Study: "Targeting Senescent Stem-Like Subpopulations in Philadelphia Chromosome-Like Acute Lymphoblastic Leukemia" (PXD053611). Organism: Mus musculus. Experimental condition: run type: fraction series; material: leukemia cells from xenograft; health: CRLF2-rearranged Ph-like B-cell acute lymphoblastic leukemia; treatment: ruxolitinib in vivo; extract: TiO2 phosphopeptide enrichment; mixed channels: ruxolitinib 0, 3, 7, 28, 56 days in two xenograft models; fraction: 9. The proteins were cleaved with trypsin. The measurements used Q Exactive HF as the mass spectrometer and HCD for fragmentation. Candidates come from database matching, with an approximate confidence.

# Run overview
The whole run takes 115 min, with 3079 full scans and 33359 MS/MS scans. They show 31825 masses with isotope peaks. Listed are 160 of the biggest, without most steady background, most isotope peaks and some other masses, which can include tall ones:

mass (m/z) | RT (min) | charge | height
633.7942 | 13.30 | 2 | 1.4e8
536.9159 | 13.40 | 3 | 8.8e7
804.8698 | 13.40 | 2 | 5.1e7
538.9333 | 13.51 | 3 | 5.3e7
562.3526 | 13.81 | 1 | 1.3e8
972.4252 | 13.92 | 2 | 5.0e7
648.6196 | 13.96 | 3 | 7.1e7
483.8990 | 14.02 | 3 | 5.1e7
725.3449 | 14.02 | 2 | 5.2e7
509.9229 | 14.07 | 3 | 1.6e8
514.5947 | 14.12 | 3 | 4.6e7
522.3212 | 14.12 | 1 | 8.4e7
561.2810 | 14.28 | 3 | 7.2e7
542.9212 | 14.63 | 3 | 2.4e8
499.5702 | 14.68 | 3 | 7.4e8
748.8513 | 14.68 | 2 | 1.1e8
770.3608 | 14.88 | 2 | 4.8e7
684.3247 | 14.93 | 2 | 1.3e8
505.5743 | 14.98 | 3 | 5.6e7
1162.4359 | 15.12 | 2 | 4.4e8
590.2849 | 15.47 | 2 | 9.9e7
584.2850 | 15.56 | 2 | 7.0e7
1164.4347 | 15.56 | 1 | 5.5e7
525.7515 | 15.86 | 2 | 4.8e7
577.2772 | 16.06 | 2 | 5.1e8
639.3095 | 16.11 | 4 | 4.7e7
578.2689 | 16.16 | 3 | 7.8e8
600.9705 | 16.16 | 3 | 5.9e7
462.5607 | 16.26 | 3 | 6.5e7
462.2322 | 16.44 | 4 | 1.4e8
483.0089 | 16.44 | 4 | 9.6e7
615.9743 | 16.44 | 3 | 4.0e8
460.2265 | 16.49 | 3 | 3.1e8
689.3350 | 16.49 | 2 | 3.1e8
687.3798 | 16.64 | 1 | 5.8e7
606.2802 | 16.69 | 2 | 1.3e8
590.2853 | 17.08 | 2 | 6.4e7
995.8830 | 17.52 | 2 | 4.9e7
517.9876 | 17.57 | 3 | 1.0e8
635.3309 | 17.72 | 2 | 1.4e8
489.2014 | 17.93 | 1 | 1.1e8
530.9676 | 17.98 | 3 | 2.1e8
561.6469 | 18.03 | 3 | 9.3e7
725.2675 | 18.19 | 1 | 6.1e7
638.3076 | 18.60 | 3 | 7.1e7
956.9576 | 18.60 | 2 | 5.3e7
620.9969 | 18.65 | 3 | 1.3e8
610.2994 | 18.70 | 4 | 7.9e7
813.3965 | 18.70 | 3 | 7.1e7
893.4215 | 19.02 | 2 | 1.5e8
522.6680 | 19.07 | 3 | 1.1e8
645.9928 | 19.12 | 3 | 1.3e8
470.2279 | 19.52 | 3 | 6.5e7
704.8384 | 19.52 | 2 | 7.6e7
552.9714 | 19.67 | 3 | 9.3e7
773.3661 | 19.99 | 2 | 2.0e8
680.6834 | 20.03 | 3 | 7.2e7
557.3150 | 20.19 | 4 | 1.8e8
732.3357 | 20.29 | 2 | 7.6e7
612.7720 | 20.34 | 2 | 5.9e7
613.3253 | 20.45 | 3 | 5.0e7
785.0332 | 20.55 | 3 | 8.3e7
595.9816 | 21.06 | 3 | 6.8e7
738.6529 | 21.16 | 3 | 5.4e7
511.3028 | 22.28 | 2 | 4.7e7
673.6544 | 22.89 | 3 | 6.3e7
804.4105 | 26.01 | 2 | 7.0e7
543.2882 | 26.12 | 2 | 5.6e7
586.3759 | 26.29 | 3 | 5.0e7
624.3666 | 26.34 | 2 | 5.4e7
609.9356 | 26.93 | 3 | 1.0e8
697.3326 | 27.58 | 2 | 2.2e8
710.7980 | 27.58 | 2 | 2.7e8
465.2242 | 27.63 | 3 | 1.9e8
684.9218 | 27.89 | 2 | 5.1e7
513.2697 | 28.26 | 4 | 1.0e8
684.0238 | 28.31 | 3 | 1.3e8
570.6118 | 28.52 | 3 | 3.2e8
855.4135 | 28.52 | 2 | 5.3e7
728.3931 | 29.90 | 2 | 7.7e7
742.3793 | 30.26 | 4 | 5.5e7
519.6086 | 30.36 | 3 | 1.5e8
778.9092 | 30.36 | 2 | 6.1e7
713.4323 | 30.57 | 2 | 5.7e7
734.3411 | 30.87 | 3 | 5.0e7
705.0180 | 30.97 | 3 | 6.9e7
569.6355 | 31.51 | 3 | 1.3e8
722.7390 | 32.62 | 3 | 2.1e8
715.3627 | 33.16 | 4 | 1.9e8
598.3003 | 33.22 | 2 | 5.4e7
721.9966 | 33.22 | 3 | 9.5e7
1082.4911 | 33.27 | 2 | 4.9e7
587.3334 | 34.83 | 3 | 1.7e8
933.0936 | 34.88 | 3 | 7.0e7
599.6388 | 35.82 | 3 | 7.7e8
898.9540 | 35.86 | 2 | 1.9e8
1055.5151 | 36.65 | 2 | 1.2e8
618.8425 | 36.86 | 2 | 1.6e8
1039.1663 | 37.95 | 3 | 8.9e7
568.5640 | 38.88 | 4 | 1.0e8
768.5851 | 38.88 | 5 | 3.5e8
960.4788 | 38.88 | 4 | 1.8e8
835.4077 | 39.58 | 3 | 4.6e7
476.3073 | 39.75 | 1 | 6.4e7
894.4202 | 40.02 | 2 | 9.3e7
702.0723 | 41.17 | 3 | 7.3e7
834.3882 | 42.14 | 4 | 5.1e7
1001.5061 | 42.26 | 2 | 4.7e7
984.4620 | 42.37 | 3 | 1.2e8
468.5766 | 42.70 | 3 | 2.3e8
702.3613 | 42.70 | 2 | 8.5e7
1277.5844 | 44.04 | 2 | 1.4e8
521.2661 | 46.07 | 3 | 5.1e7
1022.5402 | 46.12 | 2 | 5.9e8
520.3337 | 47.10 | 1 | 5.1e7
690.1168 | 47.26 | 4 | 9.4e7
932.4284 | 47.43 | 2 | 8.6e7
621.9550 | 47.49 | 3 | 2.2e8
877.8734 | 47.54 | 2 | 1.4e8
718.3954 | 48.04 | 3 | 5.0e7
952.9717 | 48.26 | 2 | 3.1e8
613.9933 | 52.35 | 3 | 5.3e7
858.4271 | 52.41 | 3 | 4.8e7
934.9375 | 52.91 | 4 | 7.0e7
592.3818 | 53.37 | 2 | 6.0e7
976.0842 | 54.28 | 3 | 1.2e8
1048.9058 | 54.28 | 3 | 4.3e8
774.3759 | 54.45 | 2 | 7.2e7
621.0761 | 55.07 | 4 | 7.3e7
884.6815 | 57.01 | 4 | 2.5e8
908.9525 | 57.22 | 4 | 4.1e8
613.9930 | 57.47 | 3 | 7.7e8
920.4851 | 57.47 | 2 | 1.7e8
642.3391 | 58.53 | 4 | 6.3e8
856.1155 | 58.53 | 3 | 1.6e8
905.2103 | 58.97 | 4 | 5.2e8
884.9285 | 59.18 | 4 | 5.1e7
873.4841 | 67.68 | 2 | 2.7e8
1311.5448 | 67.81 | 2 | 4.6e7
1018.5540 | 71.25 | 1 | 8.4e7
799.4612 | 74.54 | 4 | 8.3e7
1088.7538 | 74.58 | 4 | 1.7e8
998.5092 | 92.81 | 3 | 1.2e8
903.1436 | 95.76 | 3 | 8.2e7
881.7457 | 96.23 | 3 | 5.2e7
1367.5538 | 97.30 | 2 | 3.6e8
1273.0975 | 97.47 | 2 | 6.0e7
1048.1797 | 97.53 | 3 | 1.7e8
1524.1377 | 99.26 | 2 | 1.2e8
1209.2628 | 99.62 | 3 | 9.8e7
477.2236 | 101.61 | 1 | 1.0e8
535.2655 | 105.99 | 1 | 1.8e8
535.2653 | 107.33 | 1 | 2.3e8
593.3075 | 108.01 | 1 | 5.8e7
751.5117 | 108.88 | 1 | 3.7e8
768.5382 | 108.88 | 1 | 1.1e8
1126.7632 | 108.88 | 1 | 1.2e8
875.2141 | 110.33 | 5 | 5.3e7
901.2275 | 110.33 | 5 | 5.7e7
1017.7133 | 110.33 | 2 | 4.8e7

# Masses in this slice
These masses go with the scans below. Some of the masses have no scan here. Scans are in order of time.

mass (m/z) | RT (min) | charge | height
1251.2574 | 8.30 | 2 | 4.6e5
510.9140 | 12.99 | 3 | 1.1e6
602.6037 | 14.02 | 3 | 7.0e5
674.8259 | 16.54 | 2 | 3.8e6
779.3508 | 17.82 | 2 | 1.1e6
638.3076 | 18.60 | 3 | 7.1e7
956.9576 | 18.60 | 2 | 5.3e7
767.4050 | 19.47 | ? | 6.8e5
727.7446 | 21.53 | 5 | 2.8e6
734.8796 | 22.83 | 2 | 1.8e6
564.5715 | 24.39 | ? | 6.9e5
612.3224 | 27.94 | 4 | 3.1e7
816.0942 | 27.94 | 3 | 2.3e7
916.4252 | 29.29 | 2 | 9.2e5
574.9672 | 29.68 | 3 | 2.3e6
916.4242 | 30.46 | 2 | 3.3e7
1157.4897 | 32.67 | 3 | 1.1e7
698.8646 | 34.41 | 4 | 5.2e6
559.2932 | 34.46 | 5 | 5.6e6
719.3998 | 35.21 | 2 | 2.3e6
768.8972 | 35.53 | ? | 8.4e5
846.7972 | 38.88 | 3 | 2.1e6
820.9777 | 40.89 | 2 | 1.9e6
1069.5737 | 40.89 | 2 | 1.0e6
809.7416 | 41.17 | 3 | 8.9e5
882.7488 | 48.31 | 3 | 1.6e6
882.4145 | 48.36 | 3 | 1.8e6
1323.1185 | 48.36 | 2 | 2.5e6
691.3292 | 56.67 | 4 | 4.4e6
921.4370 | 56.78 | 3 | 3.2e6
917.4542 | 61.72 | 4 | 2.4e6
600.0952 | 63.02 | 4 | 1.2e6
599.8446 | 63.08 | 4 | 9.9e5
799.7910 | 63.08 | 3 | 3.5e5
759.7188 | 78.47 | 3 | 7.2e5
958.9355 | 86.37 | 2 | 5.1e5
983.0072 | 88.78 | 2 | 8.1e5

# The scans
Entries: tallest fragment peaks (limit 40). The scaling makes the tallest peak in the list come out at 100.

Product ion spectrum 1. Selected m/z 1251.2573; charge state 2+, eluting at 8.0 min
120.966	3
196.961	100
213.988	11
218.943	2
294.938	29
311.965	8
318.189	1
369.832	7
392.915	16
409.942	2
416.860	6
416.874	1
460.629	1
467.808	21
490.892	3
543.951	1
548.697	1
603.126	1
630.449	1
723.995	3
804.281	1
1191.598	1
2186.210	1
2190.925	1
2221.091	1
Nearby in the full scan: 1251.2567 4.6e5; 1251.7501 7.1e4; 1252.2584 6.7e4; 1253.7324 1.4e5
Ion assignments: nothing assigned
ID: no peptide assigned

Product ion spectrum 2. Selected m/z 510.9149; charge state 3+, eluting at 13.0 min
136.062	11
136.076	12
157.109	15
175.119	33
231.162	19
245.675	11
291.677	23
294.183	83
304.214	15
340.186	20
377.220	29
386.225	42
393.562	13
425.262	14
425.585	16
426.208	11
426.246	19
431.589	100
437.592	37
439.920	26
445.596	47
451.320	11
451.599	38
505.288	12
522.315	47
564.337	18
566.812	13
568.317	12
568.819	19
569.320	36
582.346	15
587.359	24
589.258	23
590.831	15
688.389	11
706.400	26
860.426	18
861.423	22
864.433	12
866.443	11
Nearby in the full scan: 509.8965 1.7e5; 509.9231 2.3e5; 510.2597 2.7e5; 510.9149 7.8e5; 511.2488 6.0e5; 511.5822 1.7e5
Ion assignments:
m/z 175.119: y1 +R
m/z 582.346: y5
m/z 291.677: y5^2+
m/z 231.162: b1^2+ +[TMTpro]-R
m/z 157.109: y1-18
m/z 587.359: b3-98
m/z 294.183: b3-98^2+
m/z 426.208: b5-98^2+
ID: [TMTpro]-RGS[Phospho]PS[Phospho]PPRGR (confidence 0.90)

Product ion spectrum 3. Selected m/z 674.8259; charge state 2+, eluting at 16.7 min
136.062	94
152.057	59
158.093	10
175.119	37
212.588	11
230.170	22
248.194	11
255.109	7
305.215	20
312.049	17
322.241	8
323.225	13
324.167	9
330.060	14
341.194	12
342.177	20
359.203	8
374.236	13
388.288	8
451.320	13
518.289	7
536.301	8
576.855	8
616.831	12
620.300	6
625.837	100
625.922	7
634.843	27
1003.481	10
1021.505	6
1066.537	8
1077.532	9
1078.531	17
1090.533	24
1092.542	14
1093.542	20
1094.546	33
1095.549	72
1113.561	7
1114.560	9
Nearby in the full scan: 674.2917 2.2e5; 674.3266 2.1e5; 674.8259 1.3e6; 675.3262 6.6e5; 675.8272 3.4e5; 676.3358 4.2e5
Ion assignments:
m/z 175.119: y1 +R
m/z 359.203: y3 +PS
m/z 620.300: y6 +SSS
m/z 158.093: y1-17
m/z 341.194: y3-18
m/z 342.177: y3-17
m/z 518.289: b3-98
m/z 625.837: prec-98^2+
m/z 305.215: tag ion
ID: [TMTpro]-S[Phospho]GSISSSPSR (confidence 0.70); else [TMTpro]-SGS[Phospho]ISSSPSR (confidence 0.10); else [TMTpro]-SGSISSS[Phospho]PSR (confidence 0.05)

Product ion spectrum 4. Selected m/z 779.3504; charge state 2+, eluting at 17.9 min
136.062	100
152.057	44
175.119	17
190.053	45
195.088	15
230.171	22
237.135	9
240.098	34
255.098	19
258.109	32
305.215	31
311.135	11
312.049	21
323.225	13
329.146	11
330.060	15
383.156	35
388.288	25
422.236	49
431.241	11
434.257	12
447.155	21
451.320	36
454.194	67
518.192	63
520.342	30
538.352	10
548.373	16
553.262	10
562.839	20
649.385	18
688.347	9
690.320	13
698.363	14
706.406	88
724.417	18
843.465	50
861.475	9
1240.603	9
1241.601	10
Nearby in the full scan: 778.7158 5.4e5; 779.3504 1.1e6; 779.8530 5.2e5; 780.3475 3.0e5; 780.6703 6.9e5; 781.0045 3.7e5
Ion assignments:
m/z 451.320: y1 +K[TMTpro]
m/z 190.053: b1 +[Acetyl]-M[Oxidation]
m/z 447.155: b3 +EQ
m/z 518.192: b4 +A
m/z 520.342: y2-98
m/z 649.385: y3-98
m/z 706.406: y4-98
m/z 843.465: y5-98
m/z 422.236: y5-98^2+
m/z 255.098: b2-64
m/z 383.156: b3-64
m/z 454.194: b4-64
m/z 553.262: b5-64
m/z 690.320: b6-64
m/z 311.135: int EQA-18
m/z 329.146: int EQA
m/z 305.215: tag ion
ID: [Acetyl]-M[Oxidation]EQAVHGES[Phospho]K[TMTpro] (confidence 0.99)

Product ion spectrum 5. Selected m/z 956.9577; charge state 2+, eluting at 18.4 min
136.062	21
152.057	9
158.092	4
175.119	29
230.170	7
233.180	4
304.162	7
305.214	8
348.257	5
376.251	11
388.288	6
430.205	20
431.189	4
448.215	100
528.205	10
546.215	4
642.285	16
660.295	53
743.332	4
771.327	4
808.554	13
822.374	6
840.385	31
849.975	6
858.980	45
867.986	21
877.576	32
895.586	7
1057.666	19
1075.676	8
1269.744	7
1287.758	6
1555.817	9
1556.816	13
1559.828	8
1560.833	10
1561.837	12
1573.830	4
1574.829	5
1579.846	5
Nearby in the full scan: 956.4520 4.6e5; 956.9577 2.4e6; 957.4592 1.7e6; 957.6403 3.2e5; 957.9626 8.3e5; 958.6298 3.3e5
Ion assignments:
m/z 175.119: y1 +R
m/z 304.162: y2 +E
m/z 448.215: y4 +GS
m/z 660.295: y6 +PD
m/z 376.251: b1 +[TMTpro]-A
m/z 808.554: b2 +K[TMTpro]
m/z 158.092: y1-17
m/z 430.205: y4-18
m/z 431.189: y4-17
m/z 546.215: y5-17
m/z 642.285: y6-18
m/z 743.332: y7-98
m/z 840.385: y8-98
m/z 877.576: b3-98
m/z 348.257: a1
m/z 305.214: tag ion
ID: [TMTpro]-AK[TMTpro]S[Phospho]PT[Phospho]PDGSER (confidence 0.95)

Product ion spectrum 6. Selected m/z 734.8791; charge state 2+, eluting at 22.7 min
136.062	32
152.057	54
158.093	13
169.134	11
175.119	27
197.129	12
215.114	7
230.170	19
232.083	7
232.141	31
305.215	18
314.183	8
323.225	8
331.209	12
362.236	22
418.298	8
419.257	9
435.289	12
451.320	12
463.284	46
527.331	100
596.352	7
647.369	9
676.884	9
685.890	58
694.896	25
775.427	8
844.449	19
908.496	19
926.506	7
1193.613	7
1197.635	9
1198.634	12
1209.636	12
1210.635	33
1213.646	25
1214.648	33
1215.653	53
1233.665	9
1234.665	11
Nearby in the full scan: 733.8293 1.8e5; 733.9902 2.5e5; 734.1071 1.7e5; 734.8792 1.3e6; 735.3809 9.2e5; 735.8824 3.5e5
Ion assignments:
m/z 175.119: y1 +R
m/z 232.141: y2 +G
m/z 331.209: y3 +V
m/z 527.331: y5 +PV
m/z 362.236: b1 +[TMTpro]-G
m/z 463.284: b2 +T
m/z 647.369: b4 +PS
m/z 775.427: b5 +Q
m/z 158.093: y1-17
m/z 215.114: y2-17
m/z 314.183: y3-17
m/z 596.352: y6-98
m/z 908.496: y9-98
m/z 844.449: b6-98
m/z 435.289: a2
m/z 685.890: prec-98^2+
m/z 169.134: int PV-28
m/z 197.129: int PV
m/z 305.215: tag ion
ID: [TMTpro]-GTPSQS[Phospho]PVVGR (confidence 0.99)

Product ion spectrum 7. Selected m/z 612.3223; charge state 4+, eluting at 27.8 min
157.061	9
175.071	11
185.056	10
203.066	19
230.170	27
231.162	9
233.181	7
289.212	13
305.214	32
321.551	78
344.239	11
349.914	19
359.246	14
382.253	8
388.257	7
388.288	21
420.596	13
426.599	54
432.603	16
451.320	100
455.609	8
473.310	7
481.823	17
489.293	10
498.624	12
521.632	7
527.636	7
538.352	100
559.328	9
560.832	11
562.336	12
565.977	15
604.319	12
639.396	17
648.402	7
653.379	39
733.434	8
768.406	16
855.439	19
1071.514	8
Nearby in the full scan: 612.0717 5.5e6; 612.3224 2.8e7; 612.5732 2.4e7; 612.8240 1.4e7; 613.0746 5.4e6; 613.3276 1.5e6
Ion assignments:
m/z 451.320: y1 +K[TMTpro]
m/z 538.352: y2 +S
m/z 653.379: y3 +D
m/z 768.406: y4 +D
m/z 855.439: y5 +S
m/z 1071.514: y7 +SE
m/z 231.162: b1^2+ +[TMTpro]-R
m/z 481.823: b3-98^2+
m/z 639.396: b6-98^2+
m/z 305.214: tag ion
ID: [TMTpro]-RK[TMTpro]S[Phospho]LSDSESDDSK[TMTpro] (confidence 0.90); else [TMTpro]-RK[TMTpro]SLS[Phospho]DSESDDSK[TMTpro] (confidence 0.05)

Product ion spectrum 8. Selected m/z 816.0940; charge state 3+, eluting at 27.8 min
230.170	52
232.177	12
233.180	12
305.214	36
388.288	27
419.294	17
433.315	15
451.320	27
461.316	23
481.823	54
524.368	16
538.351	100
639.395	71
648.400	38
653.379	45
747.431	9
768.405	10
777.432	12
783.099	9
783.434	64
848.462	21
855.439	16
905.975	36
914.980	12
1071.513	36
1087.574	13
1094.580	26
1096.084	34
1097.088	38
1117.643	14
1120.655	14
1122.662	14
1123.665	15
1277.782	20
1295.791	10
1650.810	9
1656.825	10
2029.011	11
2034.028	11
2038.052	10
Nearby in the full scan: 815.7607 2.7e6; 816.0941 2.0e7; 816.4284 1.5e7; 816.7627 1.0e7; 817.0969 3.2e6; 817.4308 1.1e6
Same neutral mass as scan 7, at another charge and at about the same time. Shared peaks include scan 7's y1, y2, y3, y4, y5 and y7.
Ion assignments:
m/z 451.320: y1 +K[TMTpro]
m/z 538.351: y2 +S
m/z 653.379: y3 +D
m/z 768.405: y4 +D
m/z 855.439: y5 +S
m/z 1071.513: y7 +SE
m/z 461.316: b1 +[TMTpro]-R
m/z 481.823: b3-98^2+
m/z 1277.782: b6-98
m/z 639.395: b6-98^2+
m/z 747.431: b8-98^2+
m/z 848.462: b10-98^2+
m/z 905.975: b11-98^2+
m/z 783.434: prec-98^3+
m/z 305.214: tag ion
ID: [TMTpro]-RK[TMTpro]S[Phospho]LSDSESDDSK[TMTpro] (confidence 0.95)

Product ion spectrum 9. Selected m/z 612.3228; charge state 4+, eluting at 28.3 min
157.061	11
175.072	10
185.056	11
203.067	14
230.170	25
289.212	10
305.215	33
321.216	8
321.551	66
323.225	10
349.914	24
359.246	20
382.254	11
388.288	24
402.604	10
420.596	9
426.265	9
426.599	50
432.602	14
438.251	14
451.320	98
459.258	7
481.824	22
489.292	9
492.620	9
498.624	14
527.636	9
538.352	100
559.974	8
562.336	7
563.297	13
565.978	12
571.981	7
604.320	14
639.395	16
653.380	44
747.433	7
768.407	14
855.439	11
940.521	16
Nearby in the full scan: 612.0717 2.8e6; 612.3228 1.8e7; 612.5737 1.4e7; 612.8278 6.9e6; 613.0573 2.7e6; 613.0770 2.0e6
Same neutral mass as scan 8, in a different charge state and at about the same time. Shared peaks include that scan's y1, y2, y3, y4 and y5.
Ion assignments:
m/z 451.320: y1 +K[TMTpro]
m/z 538.352: y2 +S
m/z 653.380: y3 +D
m/z 768.407: y4 +D
m/z 855.439: y5 +S
m/z 459.258: b6^3+
m/z 481.824: b3-98^2+
m/z 639.395: b6-98^2+
m/z 747.433: b8-98^2+
m/z 305.215: tag ion
ID: [TMTpro]-RK[TMTpro]S[Phospho]LSDSESDDSK[TMTpro] (confidence 0.90); else [TMTpro]-RK[TMTpro]SLS[Phospho]DSESDDSK[TMTpro] (confidence 0.10)

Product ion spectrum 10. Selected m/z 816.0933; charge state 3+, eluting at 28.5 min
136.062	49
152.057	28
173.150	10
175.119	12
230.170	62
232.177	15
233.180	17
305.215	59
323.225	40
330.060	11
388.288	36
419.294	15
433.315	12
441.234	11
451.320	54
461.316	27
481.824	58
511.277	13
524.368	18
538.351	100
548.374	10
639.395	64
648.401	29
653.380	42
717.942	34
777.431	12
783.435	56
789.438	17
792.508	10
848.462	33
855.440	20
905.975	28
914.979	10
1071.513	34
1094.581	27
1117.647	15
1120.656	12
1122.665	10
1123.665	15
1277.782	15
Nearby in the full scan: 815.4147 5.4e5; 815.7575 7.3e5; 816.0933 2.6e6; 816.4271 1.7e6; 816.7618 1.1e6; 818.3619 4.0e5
Same neutral mass as scan 7, in a different charge state. Shared peaks include that scan's y1, y2, y3, y5 and y7.
Ion assignments:
m/z 451.320: y1 +K[TMTpro]
m/z 538.351: y2 +S
m/z 653.380: y3 +D
m/z 855.440: y5 +SD
m/z 1071.513: y7 +SE
m/z 461.316: b1 +[TMTpro]-R
m/z 481.824: b3-98^2+
m/z 1277.782: b6-98
m/z 639.395: b6-98^2+
m/z 848.462: b10-98^2+
m/z 905.975: b11-98^2+
m/z 783.435: prec-98^3+
m/z 305.215: tag ion
ID: [TMTpro]-RK[TMTpro]S[Phospho]LSDSESDDSK[TMTpro] (confidence 0.95)

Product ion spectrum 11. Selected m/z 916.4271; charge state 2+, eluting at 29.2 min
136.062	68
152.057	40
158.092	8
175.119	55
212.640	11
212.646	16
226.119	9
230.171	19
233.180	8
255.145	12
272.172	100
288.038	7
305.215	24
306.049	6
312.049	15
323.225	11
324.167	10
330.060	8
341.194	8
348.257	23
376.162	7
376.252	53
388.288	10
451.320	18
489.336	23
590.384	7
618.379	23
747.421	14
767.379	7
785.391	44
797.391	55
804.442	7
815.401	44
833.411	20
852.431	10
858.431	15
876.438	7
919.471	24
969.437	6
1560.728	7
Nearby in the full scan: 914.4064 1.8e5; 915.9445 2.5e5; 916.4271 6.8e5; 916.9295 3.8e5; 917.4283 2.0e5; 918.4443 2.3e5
Ion assignments:
m/z 175.119: y1 +R
m/z 272.172: y2 +P
m/z 376.252: b1 +[TMTpro]-A
m/z 489.336: b2 +L
m/z 618.379: b3 +E
m/z 747.421: b4 +E
m/z 804.442: b5 +G
m/z 919.471: b6 +D
m/z 158.092: y1-17
m/z 255.145: y2-17
m/z 341.194: y3-98
m/z 376.162: y7-18^2+
m/z 815.401: y9-98
m/z 348.257: a1
m/z 590.384: a3
m/z 305.215: tag ion
ID: [TMTpro]-ALEEGDGSVSGSS[Phospho]PR (confidence 0.85); else [TMTpro]-ALEEGDGS[Phospho]VSGSSPR (confidence 0.05)

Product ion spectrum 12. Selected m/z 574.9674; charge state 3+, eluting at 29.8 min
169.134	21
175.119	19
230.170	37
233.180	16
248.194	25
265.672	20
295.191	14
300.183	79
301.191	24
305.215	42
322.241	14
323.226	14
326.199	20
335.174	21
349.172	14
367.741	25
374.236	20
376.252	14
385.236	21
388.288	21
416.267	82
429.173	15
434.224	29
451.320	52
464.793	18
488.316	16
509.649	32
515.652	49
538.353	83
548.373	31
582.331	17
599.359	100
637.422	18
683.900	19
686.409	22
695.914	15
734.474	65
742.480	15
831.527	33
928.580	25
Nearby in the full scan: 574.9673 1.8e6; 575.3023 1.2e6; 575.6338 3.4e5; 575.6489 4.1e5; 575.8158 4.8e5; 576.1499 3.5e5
Ion assignments:
m/z 451.320: y1 +K[TMTpro]
m/z 538.353: y2 +S
m/z 637.422: y3 +V
m/z 734.474: y4 +P
m/z 367.741: y4^2+
m/z 831.527: y5 +P
m/z 416.267: y5^2+
m/z 928.580: y6 +P
m/z 464.793: y6^2+
m/z 265.672: b2-98^2+
m/z 349.172: b3-98^2+
m/z 305.215: tag ion
ID: [TMTpro]-S[Phospho]RS[Phospho]PPPVSK[TMTpro] (confidence 0.99)

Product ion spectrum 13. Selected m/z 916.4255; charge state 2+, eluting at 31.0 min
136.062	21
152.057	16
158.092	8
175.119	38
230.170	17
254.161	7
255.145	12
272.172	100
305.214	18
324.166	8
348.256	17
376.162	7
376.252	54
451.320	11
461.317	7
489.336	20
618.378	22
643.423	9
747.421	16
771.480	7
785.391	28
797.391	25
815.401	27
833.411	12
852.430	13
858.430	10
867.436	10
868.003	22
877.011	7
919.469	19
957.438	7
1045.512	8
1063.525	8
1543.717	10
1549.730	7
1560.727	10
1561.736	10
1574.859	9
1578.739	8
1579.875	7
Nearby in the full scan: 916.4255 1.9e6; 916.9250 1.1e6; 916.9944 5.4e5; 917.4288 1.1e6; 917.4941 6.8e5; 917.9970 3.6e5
The same precursor as scan 11, but 2 min later. The peaks in common include scan 11's b1, b2, b3, b4, b6, y1 and y2.
Ion assignments:
m/z 175.119: y1 +R
m/z 272.172: y2 +P
m/z 376.252: b1 +[TMTpro]-A
m/z 489.336: b2 +L
m/z 618.378: b3 +E
m/z 747.421: b4 +E
m/z 919.469: b6 +GD
m/z 1063.525: b8 +GS
m/z 158.092: y1-17
m/z 254.161: y2-18
m/z 255.145: y2-17
m/z 376.162: y7-18^2+
m/z 815.401: y9-98
m/z 1045.512: b8-18
m/z 348.256: a1
m/z 867.436: prec-98^2+
m/z 305.214: tag ion
ID: [TMTpro]-ALEEGDGSVSGSS[Phospho]PR (confidence 0.85); else [TMTpro]-ALEEGDGSVS[Phospho]GSSPR (confidence 0.10)

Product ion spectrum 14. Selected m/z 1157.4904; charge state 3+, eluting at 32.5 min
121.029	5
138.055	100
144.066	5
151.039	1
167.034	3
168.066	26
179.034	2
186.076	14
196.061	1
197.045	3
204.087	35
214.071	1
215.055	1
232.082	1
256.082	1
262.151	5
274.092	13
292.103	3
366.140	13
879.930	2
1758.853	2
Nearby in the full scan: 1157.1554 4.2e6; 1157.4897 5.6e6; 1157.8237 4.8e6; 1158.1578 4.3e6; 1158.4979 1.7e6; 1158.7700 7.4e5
Ion assignments: nothing assigned
ID: no reliable match

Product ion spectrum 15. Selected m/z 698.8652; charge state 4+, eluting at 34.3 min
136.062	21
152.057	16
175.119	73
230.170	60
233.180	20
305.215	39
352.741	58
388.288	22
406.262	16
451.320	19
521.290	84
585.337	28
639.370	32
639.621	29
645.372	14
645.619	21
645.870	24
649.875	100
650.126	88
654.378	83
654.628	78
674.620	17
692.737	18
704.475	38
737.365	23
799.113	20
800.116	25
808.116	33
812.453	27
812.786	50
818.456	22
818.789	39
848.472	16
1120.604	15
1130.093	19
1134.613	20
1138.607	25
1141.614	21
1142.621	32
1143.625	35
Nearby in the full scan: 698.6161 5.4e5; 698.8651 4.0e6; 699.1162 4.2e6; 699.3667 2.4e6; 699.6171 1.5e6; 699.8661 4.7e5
Ion assignments:
m/z 175.119: y1 +R
m/z 704.475: y3 +PK[TMTpro]
m/z 352.741: y3^2+
m/z 406.262: b1 +[TMTpro]-T
m/z 521.290: b2 +D
m/z 737.365: b4 +SE
m/z 585.337: b5^2+ +K[TMTpro]
m/z 848.472: b10-98^2+
m/z 305.215: tag ion
ID: [TMTpro]-TDSEK[TMTpro]PFRGS[Phospho]QS[Phospho]PK[TMTpro]R (confidence 0.98)

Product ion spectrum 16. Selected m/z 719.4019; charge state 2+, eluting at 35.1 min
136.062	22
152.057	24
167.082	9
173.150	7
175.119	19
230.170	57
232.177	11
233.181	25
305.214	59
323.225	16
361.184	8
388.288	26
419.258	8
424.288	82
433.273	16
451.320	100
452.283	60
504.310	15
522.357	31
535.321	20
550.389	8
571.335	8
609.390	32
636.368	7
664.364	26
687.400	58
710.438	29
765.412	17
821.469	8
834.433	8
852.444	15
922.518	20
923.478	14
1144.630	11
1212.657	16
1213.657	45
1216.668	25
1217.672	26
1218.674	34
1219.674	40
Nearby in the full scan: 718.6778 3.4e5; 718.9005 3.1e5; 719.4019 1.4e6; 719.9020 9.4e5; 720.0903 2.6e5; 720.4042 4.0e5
Ion assignments:
m/z 451.320: y1 +K[TMTpro]
m/z 522.357: y2 +A
m/z 609.390: y3 +S
m/z 710.438: y4 +T
m/z 452.283: b1 +[TMTpro]-F
m/z 821.469: y5-18
m/z 922.518: y6-64
m/z 535.321: b2-64
m/z 664.364: b3-64
m/z 765.412: b4-64
m/z 852.444: b5-64
m/z 923.478: b6-64
m/z 424.288: a1
m/z 687.400: prec-64^2+
m/z 305.214: tag ion
ID: [TMTpro]-FM[Oxidation]ETSAK[TMTpro] (confidence 0.99)

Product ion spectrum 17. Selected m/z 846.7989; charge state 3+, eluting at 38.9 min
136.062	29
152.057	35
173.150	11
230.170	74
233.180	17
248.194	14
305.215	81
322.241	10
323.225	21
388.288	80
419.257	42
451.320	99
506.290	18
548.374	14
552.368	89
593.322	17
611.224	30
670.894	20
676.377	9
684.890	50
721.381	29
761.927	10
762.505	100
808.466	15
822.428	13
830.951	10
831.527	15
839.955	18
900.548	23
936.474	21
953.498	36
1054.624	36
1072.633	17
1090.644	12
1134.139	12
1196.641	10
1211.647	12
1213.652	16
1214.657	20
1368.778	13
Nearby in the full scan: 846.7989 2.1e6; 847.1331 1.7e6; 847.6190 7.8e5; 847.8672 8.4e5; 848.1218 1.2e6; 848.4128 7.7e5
Ion assignments:
m/z 451.320: y1 +K[TMTpro]
m/z 552.368: y2 +T
m/z 762.505: y4 +PI
m/z 419.257: b1 +[TMTpro]-N
m/z 506.290: b2 +S
m/z 593.322: b3 +S
m/z 721.381: b4 +Q
m/z 822.428: b5 +T
m/z 936.474: b7 +GG
m/z 1368.778: b8 +K[TMTpro]
m/z 684.890: b8^2+
m/z 761.927: b10^2+ +PG
m/z 831.527: y5-98
m/z 1072.633: y8-98
m/z 676.377: b8-17^2+
m/z 839.955: b12-98^2+
m/z 305.215: tag ion
ID: [TMTpro]-NSSQTGGK[TMTpro]PGSS[Phospho]PITK[TMTpro] (confidence 0.95); else [TMTpro]-NSSQTGGK[TMTpro]PGS[Phospho]SPITK[TMTpro] (confidence 0.05)

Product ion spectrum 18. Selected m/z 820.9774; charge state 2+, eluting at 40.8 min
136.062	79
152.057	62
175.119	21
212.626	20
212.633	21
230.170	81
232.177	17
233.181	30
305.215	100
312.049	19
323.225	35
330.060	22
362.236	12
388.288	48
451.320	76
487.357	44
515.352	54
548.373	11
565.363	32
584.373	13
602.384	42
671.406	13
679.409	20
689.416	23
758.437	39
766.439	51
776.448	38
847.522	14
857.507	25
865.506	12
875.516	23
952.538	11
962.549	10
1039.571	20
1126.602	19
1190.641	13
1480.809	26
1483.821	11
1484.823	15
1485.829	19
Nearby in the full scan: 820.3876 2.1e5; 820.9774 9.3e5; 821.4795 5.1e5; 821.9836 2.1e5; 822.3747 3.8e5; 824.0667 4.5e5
Ion assignments:
m/z 451.320: y1 +K[TMTpro]
m/z 565.363: y2 +N
m/z 679.409: y3 +N
m/z 766.439: y4 +S
m/z 865.506: y5 +V
m/z 952.538: y6 +S
m/z 1039.571: y7 +S
m/z 1126.602: y8 +S
m/z 515.352: b2 +[TMTpro]-PL
m/z 602.384: b3 +S
m/z 689.416: b4 +S
m/z 776.448: b5 +S
m/z 875.516: b6 +V
m/z 962.549: b7 +S
m/z 1190.641: b9 +NN
m/z 584.373: b3-18
m/z 671.406: b4-18
m/z 758.437: b5-18
m/z 857.507: b6-18
m/z 487.357: a2
m/z 847.522: a6
m/z 305.215: tag ion
ID: [TMTpro]-PLSSSVSNNK[TMTpro] (confidence 0.99)

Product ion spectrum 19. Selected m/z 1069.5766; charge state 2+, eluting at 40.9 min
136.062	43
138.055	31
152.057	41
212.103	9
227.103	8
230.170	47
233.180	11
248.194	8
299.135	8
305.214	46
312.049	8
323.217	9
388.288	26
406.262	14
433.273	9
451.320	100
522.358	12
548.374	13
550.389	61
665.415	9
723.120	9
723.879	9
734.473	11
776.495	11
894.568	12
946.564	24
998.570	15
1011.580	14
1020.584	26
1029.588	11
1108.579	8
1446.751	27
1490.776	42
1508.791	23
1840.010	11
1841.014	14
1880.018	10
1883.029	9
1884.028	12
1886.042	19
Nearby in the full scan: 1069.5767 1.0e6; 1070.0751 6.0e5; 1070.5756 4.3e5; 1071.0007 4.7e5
Ion assignments:
m/z 451.320: y1 +K[TMTpro]
m/z 550.389: y2 +V
m/z 665.415: y3 +D
m/z 406.262: b1 +[TMTpro]-T
m/z 776.495: b4 +LTR
m/z 946.564: b6-98
m/z 1490.776: b11-98
m/z 1020.584: prec-98^2+
m/z 305.214: tag ion
ID: [TMTpro]-TLTRTS[Phospho]QETADVK[TMTpro] (confidence 0.65); else [TMTpro]-TLTRT[Phospho]SQETADVK[TMTpro] (confidence 0.20); else [TMTpro]-TLTRTSQET[Phospho]ADVK[TMTpro] (confidence 0.10)

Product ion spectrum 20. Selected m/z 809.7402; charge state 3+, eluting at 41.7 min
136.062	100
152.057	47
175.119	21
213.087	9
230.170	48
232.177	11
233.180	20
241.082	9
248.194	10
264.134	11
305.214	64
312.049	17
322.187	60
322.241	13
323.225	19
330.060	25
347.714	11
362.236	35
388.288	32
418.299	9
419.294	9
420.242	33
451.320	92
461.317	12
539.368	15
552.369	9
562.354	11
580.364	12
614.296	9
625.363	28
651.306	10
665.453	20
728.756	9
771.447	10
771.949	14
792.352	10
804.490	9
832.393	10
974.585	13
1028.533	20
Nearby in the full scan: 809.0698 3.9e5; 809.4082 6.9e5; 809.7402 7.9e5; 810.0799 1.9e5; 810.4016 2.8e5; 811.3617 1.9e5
Ion assignments:
m/z 451.320: y1 +K[TMTpro]
m/z 552.369: y2 +T
m/z 665.453: y3 +I
m/z 974.585: y6 +PPD
m/z 420.242: b1 +[TMTpro]-D
m/z 305.214: tag ion
ID: [TMTpro]-DHS[Phospho]NNDREVPPDITK[TMTpro] picked at isotope +2 (confidence 0.55); else [TMTpro]-DHS[Phospho]N[Deamidated]NDREVPPDITK[TMTpro] picked at isotope +1 (confidence 0.15); else [TMTpro]-DHS[Phospho]NN[Deamidated]DREVPPDITK[TMTpro] picked at isotope +1 (confidence 0.10)

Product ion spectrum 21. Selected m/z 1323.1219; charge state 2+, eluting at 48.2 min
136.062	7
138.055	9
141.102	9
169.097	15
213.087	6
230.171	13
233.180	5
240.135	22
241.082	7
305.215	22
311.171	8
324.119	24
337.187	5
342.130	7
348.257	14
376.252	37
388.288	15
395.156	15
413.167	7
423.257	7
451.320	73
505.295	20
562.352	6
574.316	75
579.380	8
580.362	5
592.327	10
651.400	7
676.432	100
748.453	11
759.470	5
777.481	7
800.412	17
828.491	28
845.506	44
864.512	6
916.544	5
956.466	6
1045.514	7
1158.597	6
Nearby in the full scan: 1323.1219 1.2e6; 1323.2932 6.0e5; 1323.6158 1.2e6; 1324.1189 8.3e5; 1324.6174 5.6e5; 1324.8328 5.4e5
Ion assignments:
m/z 451.320: y1 +K[TMTpro]
m/z 579.380: y2 +Q
m/z 676.432: y3 +P
m/z 777.481: y4 +T
m/z 864.512: y5 +S
m/z 376.252: b1 +[TMTpro]-A
m/z 505.295: b2 +E
m/z 562.352: y2-17
m/z 759.470: y4-18
m/z 574.316: b3-98
m/z 800.412: b5-98
m/z 1158.597: b9-98
m/z 348.257: a1
m/z 305.215: tag ion
ID: [TMTpro]-AES[Phospho]PETSAVES[Phospho]TQSTPQK[TMTpro] (confidence 0.55); else [TMTpro]-AES[Phospho]PETSAVEST[Phospho]QSTPQK[TMTpro] (confidence 0.30)

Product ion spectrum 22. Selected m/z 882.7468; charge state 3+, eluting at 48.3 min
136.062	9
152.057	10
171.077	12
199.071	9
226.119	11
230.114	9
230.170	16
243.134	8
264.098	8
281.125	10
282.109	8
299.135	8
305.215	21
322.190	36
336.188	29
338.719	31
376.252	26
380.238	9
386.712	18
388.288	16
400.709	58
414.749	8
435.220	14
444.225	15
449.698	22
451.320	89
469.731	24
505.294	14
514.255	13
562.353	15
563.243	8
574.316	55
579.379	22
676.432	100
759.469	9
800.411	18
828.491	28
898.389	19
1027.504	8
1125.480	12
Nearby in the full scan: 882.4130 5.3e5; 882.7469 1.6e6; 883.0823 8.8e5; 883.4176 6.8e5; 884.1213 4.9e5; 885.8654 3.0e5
Ion assignments:
m/z 451.320: y1 +K[TMTpro]
m/z 579.379: y2 +Q
m/z 676.432: y3 +P
m/z 338.719: y3^2+
m/z 376.252: b1 +[TMTpro]-A
m/z 505.294: b2 +E
m/z 898.389: b5 +S[Phospho]PE
m/z 562.353: y2-17
m/z 759.469: y4-98
m/z 380.238: y4-98^2+
m/z 574.316: b3-98
m/z 800.411: b5-98
m/z 226.119: int PQ
m/z 230.114: int TQ
m/z 305.215: tag ion
ID: [TMTpro]-AES[Phospho]PETSAVESTQST[Phospho]PQK[TMTpro] picked at isotope +1 (confidence 0.80)

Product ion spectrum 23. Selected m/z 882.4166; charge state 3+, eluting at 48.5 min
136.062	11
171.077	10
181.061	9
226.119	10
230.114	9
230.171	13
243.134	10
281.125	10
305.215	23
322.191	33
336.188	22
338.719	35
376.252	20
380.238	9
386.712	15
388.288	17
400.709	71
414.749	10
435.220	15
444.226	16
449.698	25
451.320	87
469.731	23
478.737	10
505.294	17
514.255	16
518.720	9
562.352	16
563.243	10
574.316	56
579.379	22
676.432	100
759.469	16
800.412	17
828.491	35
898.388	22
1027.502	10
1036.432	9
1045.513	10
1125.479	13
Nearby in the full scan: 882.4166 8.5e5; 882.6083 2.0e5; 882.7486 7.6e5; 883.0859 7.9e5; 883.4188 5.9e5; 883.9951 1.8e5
Ion assignments:
m/z 451.320: y1 +K[TMTpro]
m/z 579.379: y2 +Q
m/z 676.432: y3 +P
m/z 338.719: y3^2+
m/z 376.252: b1 +[TMTpro]-A
m/z 505.294: b2 +E
m/z 898.388: b5 +S[Phospho]PE
m/z 562.352: y2-17
m/z 759.469: y4-98
m/z 380.238: y4-98^2+
m/z 574.316: b3-98
m/z 800.412: b5-98
m/z 226.119: int PQ
m/z 230.114: int TQ
m/z 305.215: tag ion
ID: [TMTpro]-AES[Phospho]PETSAVESTQST[Phospho]PQK[TMTpro] (confidence 0.85)

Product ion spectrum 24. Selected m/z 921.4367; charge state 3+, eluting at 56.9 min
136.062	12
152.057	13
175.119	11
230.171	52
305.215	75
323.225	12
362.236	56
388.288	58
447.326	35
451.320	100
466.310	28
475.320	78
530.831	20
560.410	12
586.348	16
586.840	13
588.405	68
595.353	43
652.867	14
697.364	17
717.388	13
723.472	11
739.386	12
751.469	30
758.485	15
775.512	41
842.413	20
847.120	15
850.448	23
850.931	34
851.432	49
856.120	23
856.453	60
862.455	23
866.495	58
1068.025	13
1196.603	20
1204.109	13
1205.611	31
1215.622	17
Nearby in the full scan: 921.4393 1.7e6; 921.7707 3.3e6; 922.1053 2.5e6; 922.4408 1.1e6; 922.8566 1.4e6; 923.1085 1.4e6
Ion assignments:
m/z 451.320: y1 +K[TMTpro]
m/z 775.512: y4 +PAR
m/z 466.310: y5^2+ +R
m/z 530.831: y6^2+ +E
m/z 595.353: y7^2+ +E
m/z 652.867: y8^2+ +D
m/z 717.388: y9^2+ +E
m/z 362.236: b1 +[TMTpro]-G
m/z 475.320: b2 +L
m/z 588.405: b3 +L
m/z 751.469: b4 +Y
m/z 866.495: b5 +D
m/z 758.485: y4-17
m/z 586.348: y7-18^2+
m/z 586.840: y7-17^2+
m/z 447.326: a2
m/z 560.410: a3
m/z 723.472: a4
m/z 305.215: tag ion
ID: [TMTpro]-GLLYDS[Phospho]S[Phospho]EEDEERPARK[TMTpro] (confidence 0.99)

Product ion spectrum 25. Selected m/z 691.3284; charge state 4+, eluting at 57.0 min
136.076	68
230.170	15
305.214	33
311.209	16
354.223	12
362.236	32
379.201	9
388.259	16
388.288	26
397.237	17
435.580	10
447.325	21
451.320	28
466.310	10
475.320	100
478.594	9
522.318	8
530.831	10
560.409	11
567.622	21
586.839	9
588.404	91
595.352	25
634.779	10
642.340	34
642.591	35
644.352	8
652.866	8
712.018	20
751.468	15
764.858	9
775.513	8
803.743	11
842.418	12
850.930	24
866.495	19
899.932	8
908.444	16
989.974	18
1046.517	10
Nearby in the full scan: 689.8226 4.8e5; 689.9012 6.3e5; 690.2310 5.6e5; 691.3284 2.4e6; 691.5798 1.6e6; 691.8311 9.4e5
The same neutral mass as scan 24, in a different charge state and at about the same time. The peaks in common include that scan's b4, b5, y1, y4, y5^2+, y6^2+, y7^2+ and y8^2+.
Ion assignments:
m/z 451.320: y1 +K[TMTpro]
m/z 775.513: y4 +PAR
m/z 388.259: y4^2+
m/z 466.310: y5^2+ +R
m/z 311.209: y5^3+
m/z 530.831: y6^2+ +E
m/z 354.223: y6^3+
m/z 595.352: y7^2+ +E
m/z 397.237: y7^3+
m/z 652.866: y8^2+ +D
m/z 435.580: y8^3+
m/z 478.594: y9^3+ +E
m/z 362.236: b1 +[TMTpro]-G
m/z 475.320: b2 +L
m/z 588.404: b3 +L
m/z 751.468: b4 +Y
m/z 866.495: b5 +D
m/z 522.318: y6-17^2+
m/z 586.839: y7-17^2+
m/z 644.352: y8-17^2+
m/z 447.325: a2
m/z 560.409: a3
m/z 136.076: imm Y
m/z 305.214: tag ion
ID: [TMTpro]-GLLYDS[Phospho]S[Phospho]EEDEERPARK[TMTpro] (confidence 0.99)

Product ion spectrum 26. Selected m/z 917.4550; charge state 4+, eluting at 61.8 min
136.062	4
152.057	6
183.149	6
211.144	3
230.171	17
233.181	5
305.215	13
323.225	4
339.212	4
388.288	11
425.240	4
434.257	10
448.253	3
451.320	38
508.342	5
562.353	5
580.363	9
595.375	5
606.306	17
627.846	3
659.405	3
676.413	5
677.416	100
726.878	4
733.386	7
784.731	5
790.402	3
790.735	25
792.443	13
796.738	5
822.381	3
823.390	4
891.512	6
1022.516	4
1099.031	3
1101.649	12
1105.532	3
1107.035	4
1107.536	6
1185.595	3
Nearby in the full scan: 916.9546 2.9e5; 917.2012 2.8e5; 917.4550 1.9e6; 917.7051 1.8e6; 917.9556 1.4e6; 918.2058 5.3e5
Ion assignments:
m/z 451.320: y1 +K[TMTpro]
m/z 580.363: y2 +E
m/z 677.416: y3 +P
m/z 339.212: y3^2+
m/z 792.443: y4 +D
m/z 891.512: y5 +V
m/z 1101.649: y7 +PI
m/z 434.257: b1 +[TMTpro]-E
m/z 606.306: b3 +GD
m/z 822.381: b5 +SE
m/z 627.846: b6^2+ +K[TMTpro]
m/z 562.353: y2-18
m/z 659.405: y3-18
m/z 726.878: b8-98^2+
m/z 183.149: int PI-28
m/z 211.144: int PI
m/z 425.240: int DPIV
m/z 305.215: tag ion
ID: [TMTpro]-EGDSEK[TMTpro]ES[Phospho]EK[TMTpro]S[Phospho]DGDPIVDPEK[TMTpro] (confidence 0.98)

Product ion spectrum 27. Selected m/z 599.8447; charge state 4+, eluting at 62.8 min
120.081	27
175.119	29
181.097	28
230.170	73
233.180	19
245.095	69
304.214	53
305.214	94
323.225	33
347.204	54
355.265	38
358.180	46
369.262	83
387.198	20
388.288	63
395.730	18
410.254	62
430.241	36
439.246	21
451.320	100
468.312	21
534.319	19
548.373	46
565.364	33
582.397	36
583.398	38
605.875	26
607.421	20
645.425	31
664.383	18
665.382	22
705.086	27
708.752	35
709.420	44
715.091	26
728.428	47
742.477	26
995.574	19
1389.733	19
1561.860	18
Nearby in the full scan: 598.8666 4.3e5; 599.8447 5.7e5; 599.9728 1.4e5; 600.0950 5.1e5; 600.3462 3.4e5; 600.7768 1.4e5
Ion assignments:
m/z 451.320: y1 +K[TMTpro]
m/z 607.421: y2 +R
m/z 304.214: y2^2+
m/z 410.254: y4^2+ +PD
m/z 369.262: b1^2+ +[TMTpro]-K[TMTpro]
m/z 468.312: b3^2+ +PT
m/z 605.875: b5^2+ +FQ
m/z 1561.860: y11-98
m/z 120.081: imm F
m/z 305.214: tag ion
ID: [TMTpro]-K[TMTpro]PTFQLSS[Phospho]PDRK[TMTpro] (confidence 0.70); else [TMTpro]-K[TMTpro]PTFQLS[Phospho]SPDRK[TMTpro] (confidence 0.25)

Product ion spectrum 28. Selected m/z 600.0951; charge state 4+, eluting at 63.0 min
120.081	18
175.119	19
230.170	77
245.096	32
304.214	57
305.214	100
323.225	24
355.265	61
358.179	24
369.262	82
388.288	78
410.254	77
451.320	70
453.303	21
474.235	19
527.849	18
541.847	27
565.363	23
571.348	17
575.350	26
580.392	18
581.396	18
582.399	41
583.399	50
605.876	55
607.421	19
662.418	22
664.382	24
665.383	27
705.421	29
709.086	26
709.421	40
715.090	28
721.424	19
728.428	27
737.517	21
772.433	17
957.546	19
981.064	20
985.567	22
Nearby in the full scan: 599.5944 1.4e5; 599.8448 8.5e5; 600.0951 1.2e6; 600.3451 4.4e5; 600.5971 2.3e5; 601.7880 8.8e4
Ion assignments:
m/z 451.320: y1 +K[TMTpro]
m/z 607.421: y2 +R
m/z 304.214: y2^2+
m/z 410.254: y4^2+ +PD
m/z 737.517: b1 +[TMTpro]-K[TMTpro]
m/z 369.262: b1^2+
m/z 541.847: b4^2+ +PTF
m/z 605.876: b5^2+ +Q
m/z 662.418: b6^2+ +L
m/z 705.421: y3-17
m/z 575.350: prec-98^4+
m/z 474.235: int PTFQ
m/z 120.081: imm F
m/z 305.214: tag ion
ID: [TMTpro]-K[TMTpro]PTFQLSS[Phospho]PDRK[TMTpro] picked at isotope +1 (confidence 0.75); else [TMTpro]-K[TMTpro]PTFQLS[Phospho]SPDRK[TMTpro] picked at isotope +1 (confidence 0.20)

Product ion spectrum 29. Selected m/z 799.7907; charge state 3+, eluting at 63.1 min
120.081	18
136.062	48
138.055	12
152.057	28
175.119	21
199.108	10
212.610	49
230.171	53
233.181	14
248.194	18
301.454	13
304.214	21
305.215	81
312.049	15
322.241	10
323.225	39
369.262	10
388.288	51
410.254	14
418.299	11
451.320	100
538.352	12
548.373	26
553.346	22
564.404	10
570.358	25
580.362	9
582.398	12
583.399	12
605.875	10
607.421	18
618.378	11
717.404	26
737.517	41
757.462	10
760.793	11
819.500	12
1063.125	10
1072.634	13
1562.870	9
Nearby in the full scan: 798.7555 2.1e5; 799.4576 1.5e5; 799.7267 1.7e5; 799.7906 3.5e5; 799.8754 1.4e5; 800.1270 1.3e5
Ion assignments:
m/z 451.320: y1 +K[TMTpro]
m/z 607.421: y2 +R
m/z 304.214: y2^2+
m/z 819.500: y4 +PD
m/z 410.254: y4^2+
m/z 737.517: b1 +[TMTpro]-K[TMTpro]
m/z 369.262: b1^2+
m/z 605.875: b5^2+
m/z 120.081: imm F
m/z 305.215: tag ion
ID: [TMTpro]-K[TMTpro]PTFQLSS[Phospho]PDRK[TMTpro] picked at isotope +1 (confidence 0.60); else [TMTpro]-K[TMTpro]PTFQLS[Phospho]SPDRK[TMTpro] picked at isotope +1 (confidence 0.10)

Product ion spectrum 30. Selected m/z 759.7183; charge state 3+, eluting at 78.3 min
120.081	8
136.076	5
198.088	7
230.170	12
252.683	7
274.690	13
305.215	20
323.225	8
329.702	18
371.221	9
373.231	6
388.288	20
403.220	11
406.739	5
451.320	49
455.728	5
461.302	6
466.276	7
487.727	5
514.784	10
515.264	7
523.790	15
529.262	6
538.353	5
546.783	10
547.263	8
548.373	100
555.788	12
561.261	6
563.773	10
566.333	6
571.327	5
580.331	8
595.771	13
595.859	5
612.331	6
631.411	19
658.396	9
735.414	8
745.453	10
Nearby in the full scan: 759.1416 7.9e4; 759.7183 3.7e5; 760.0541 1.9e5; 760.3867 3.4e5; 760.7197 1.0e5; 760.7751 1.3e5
Ion assignments:
m/z 451.320: y1 +K[TMTpro]
m/z 548.373: y2 +P
m/z 274.690: y2^2+
m/z 487.727: b5^2+
m/z 561.261: b6^2+ +F
m/z 631.411: y3-98
m/z 745.453: y4-98
m/z 373.231: y4-98^2+
m/z 658.396: b3-98
m/z 329.702: b3-98^2+
m/z 403.220: b4-98^2+
m/z 555.788: b7-98^2+
m/z 595.771: b7-18^2+
m/z 612.331: b8-98^2+
m/z 120.081: imm F
m/z 305.215: tag ion
ID: [TMTpro]-RQS[Phospho]M[Oxidation]AFSILNT[Phospho]PK[TMTpro] (confidence 0.99)

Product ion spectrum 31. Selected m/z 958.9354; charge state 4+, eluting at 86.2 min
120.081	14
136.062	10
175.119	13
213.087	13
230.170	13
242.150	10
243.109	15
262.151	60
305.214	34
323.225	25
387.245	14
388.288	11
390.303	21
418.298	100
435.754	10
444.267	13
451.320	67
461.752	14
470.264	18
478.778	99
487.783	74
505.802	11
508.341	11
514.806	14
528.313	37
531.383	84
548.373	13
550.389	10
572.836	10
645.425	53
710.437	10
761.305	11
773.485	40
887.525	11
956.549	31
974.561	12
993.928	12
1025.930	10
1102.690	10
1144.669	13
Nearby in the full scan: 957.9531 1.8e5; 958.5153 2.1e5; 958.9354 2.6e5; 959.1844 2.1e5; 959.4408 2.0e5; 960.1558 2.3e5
Ion assignments:
m/z 175.119: y1 +R
m/z 262.151: y2 +S
m/z 418.298: b1 +[TMTpro]-I
m/z 531.383: b2 +I
m/z 645.425: b3 +N
m/z 773.485: b4 +Q
m/z 887.525: b5 +N
m/z 974.561: b6 +S
m/z 1144.669: b8 +VA
m/z 761.305: y7-64
m/z 956.549: b6-18
m/z 390.303: a1
m/z 213.087: int PD
m/z 242.150: int LQ
m/z 243.109: int NQ
m/z 305.214: tag ion
ID: [TMTpro]-IINQNSVAVLQT[Phospho]PPDIQS[Phospho]EHSRDGEM[Oxidation]DDSR picked at isotope +1 (confidence 0.35); else [TMTpro]-IINQNSVAVLQT[Phospho]PPDIQSEHS[Phospho]RDGEM[Oxidation]DDSR picked at isotope +1 (confidence 0.30); else [TMTpro]-IINQNSVAVLQTPPDIQS[Phospho]EHS[Phospho]RDGEM[Oxidation]DDSR picked at isotope +1 (confidence 0.15); else [TMTpro]-IINQNSVAVLQ[Deamidated]T[Phospho]PPDIQS[Phospho]EHSRDGEM[Oxidation]DDSR (confidence 0.05)

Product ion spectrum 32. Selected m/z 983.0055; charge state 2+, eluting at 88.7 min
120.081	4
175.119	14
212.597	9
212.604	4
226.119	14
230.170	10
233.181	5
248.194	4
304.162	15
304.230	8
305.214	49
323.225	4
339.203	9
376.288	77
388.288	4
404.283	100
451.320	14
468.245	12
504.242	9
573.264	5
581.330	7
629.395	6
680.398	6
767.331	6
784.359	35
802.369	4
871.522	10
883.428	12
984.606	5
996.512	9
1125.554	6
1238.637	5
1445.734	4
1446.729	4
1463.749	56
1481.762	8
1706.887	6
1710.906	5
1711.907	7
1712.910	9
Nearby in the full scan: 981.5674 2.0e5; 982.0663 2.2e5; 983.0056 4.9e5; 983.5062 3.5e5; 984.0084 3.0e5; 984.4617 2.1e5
Ion assignments:
m/z 175.119: y1 +R
m/z 304.162: y2 +E
m/z 504.242: y4 +AE
m/z 404.283: b1 +[TMTpro]-V
m/z 629.395: b3 +PQ
m/z 871.522: b5 +LE
m/z 984.606: b6 +I
m/z 573.264: y5-98
m/z 784.359: y7-98
m/z 883.428: y8-98
m/z 996.512: y9-98
m/z 1125.554: y10-98
m/z 1238.637: y11-98
m/z 1463.749: y13-98
m/z 376.288: a1
m/z 226.119: int PQ
m/z 339.203: int PQL
m/z 468.245: int PQLE
m/z 581.330: int PQLEI
m/z 680.398: int PQLEIV
m/z 305.214: tag ion
ID: [TMTpro]-VPQLEIVPNS[Phospho]AEER (confidence 0.99)

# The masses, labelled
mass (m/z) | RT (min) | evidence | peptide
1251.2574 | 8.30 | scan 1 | unlabelled
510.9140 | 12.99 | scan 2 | [TMTpro]-RGS[Phospho]PS[Phospho]PPRGR
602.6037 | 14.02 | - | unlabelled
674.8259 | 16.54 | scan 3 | [TMTpro]-S[Phospho]GSISSSPSR (site uncertain)
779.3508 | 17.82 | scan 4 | [Acetyl]-M[Oxidation]EQAVHGES[Phospho]K[TMTpro]
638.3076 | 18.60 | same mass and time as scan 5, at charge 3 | [TMTpro]-AK[TMTpro]S[Phospho]PT[Phospho]PDGSER
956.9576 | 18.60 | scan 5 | [TMTpro]-AK[TMTpro]S[Phospho]PT[Phospho]PDGSER
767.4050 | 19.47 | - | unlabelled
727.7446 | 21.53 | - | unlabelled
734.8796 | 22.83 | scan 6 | [TMTpro]-GTPSQS[Phospho]PVVGR
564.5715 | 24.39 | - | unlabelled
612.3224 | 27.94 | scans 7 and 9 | [TMTpro]-RK[TMTpro]S[Phospho]LSDSESDDSK[TMTpro] (site uncertain)
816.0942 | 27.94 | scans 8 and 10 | [TMTpro]-RK[TMTpro]S[Phospho]LSDSESDDSK[TMTpro]
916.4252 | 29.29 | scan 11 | [TMTpro]-ALEEGDGSVSGSS[Phospho]PR (site uncertain)
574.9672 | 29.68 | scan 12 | [TMTpro]-S[Phospho]RS[Phospho]PPPVSK[TMTpro]
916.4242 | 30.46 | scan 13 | [TMTpro]-ALEEGDGSVSGSS[Phospho]PR (site uncertain)
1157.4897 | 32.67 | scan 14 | unlabelled
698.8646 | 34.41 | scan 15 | [TMTpro]-TDSEK[TMTpro]PFRGS[Phospho]QS[Phospho]PK[TMTpro]R
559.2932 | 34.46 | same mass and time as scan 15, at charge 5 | [TMTpro]-TDSEK[TMTpro]PFRGS[Phospho]QS[Phospho]PK[TMTpro]R
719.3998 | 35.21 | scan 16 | [TMTpro]-FM[Oxidation]ETSAK[TMTpro]
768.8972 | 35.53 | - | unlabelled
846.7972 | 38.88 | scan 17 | [TMTpro]-NSSQTGGK[TMTpro]PGSS[Phospho]PITK[TMTpro] (site uncertain)
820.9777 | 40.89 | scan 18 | [TMTpro]-PLSSSVSNNK[TMTpro]
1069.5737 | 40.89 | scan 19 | [TMTpro]-TLTRTS[Phospho]QETADVK[TMTpro] (site uncertain)
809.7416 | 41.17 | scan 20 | [TMTpro]-DHS[Phospho]NNDREVPPDITK[TMTpro] picked at isotope +2 (uncertain)
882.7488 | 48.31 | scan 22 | [TMTpro]-AES[Phospho]PETSAVESTQST[Phospho]PQK[TMTpro] picked at isotope +1 (uncertain)
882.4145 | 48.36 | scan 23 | [TMTpro]-AES[Phospho]PETSAVESTQST[Phospho]PQK[TMTpro]
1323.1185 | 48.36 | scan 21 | [TMTpro]-AES[Phospho]PETSAVES[Phospho]TQSTPQK[TMTpro] (site uncertain)
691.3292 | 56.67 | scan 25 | [TMTpro]-GLLYDS[Phospho]S[Phospho]EEDEERPARK[TMTpro]
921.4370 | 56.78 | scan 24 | [TMTpro]-GLLYDS[Phospho]S[Phospho]EEDEERPARK[TMTpro]
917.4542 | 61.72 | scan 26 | [TMTpro]-EGDSEK[TMTpro]ES[Phospho]EK[TMTpro]S[Phospho]DGDPIVDPEK[TMTpro]
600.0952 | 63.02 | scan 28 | [TMTpro]-K[TMTpro]PTFQLSS[Phospho]PDRK[TMTpro] picked at isotope +1 (site uncertain)
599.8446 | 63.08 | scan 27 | [TMTpro]-K[TMTpro]PTFQLSS[Phospho]PDRK[TMTpro] (site uncertain)
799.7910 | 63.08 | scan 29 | [TMTpro]-K[TMTpro]PTFQLSS[Phospho]PDRK[TMTpro] picked at isotope +1 (uncertain)
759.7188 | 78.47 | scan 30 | [TMTpro]-RQS[Phospho]M[Oxidation]AFSILNT[Phospho]PK[TMTpro]
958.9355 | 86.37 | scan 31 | [TMTpro]-IINQNSVAVLQT[Phospho]PPDIQS[Phospho]EHSRDGEM[Oxidation]DDSR picked at isotope +1 (only a guess)
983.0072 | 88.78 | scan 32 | [TMTpro]-VPQLEIVPNS[Phospho]AEER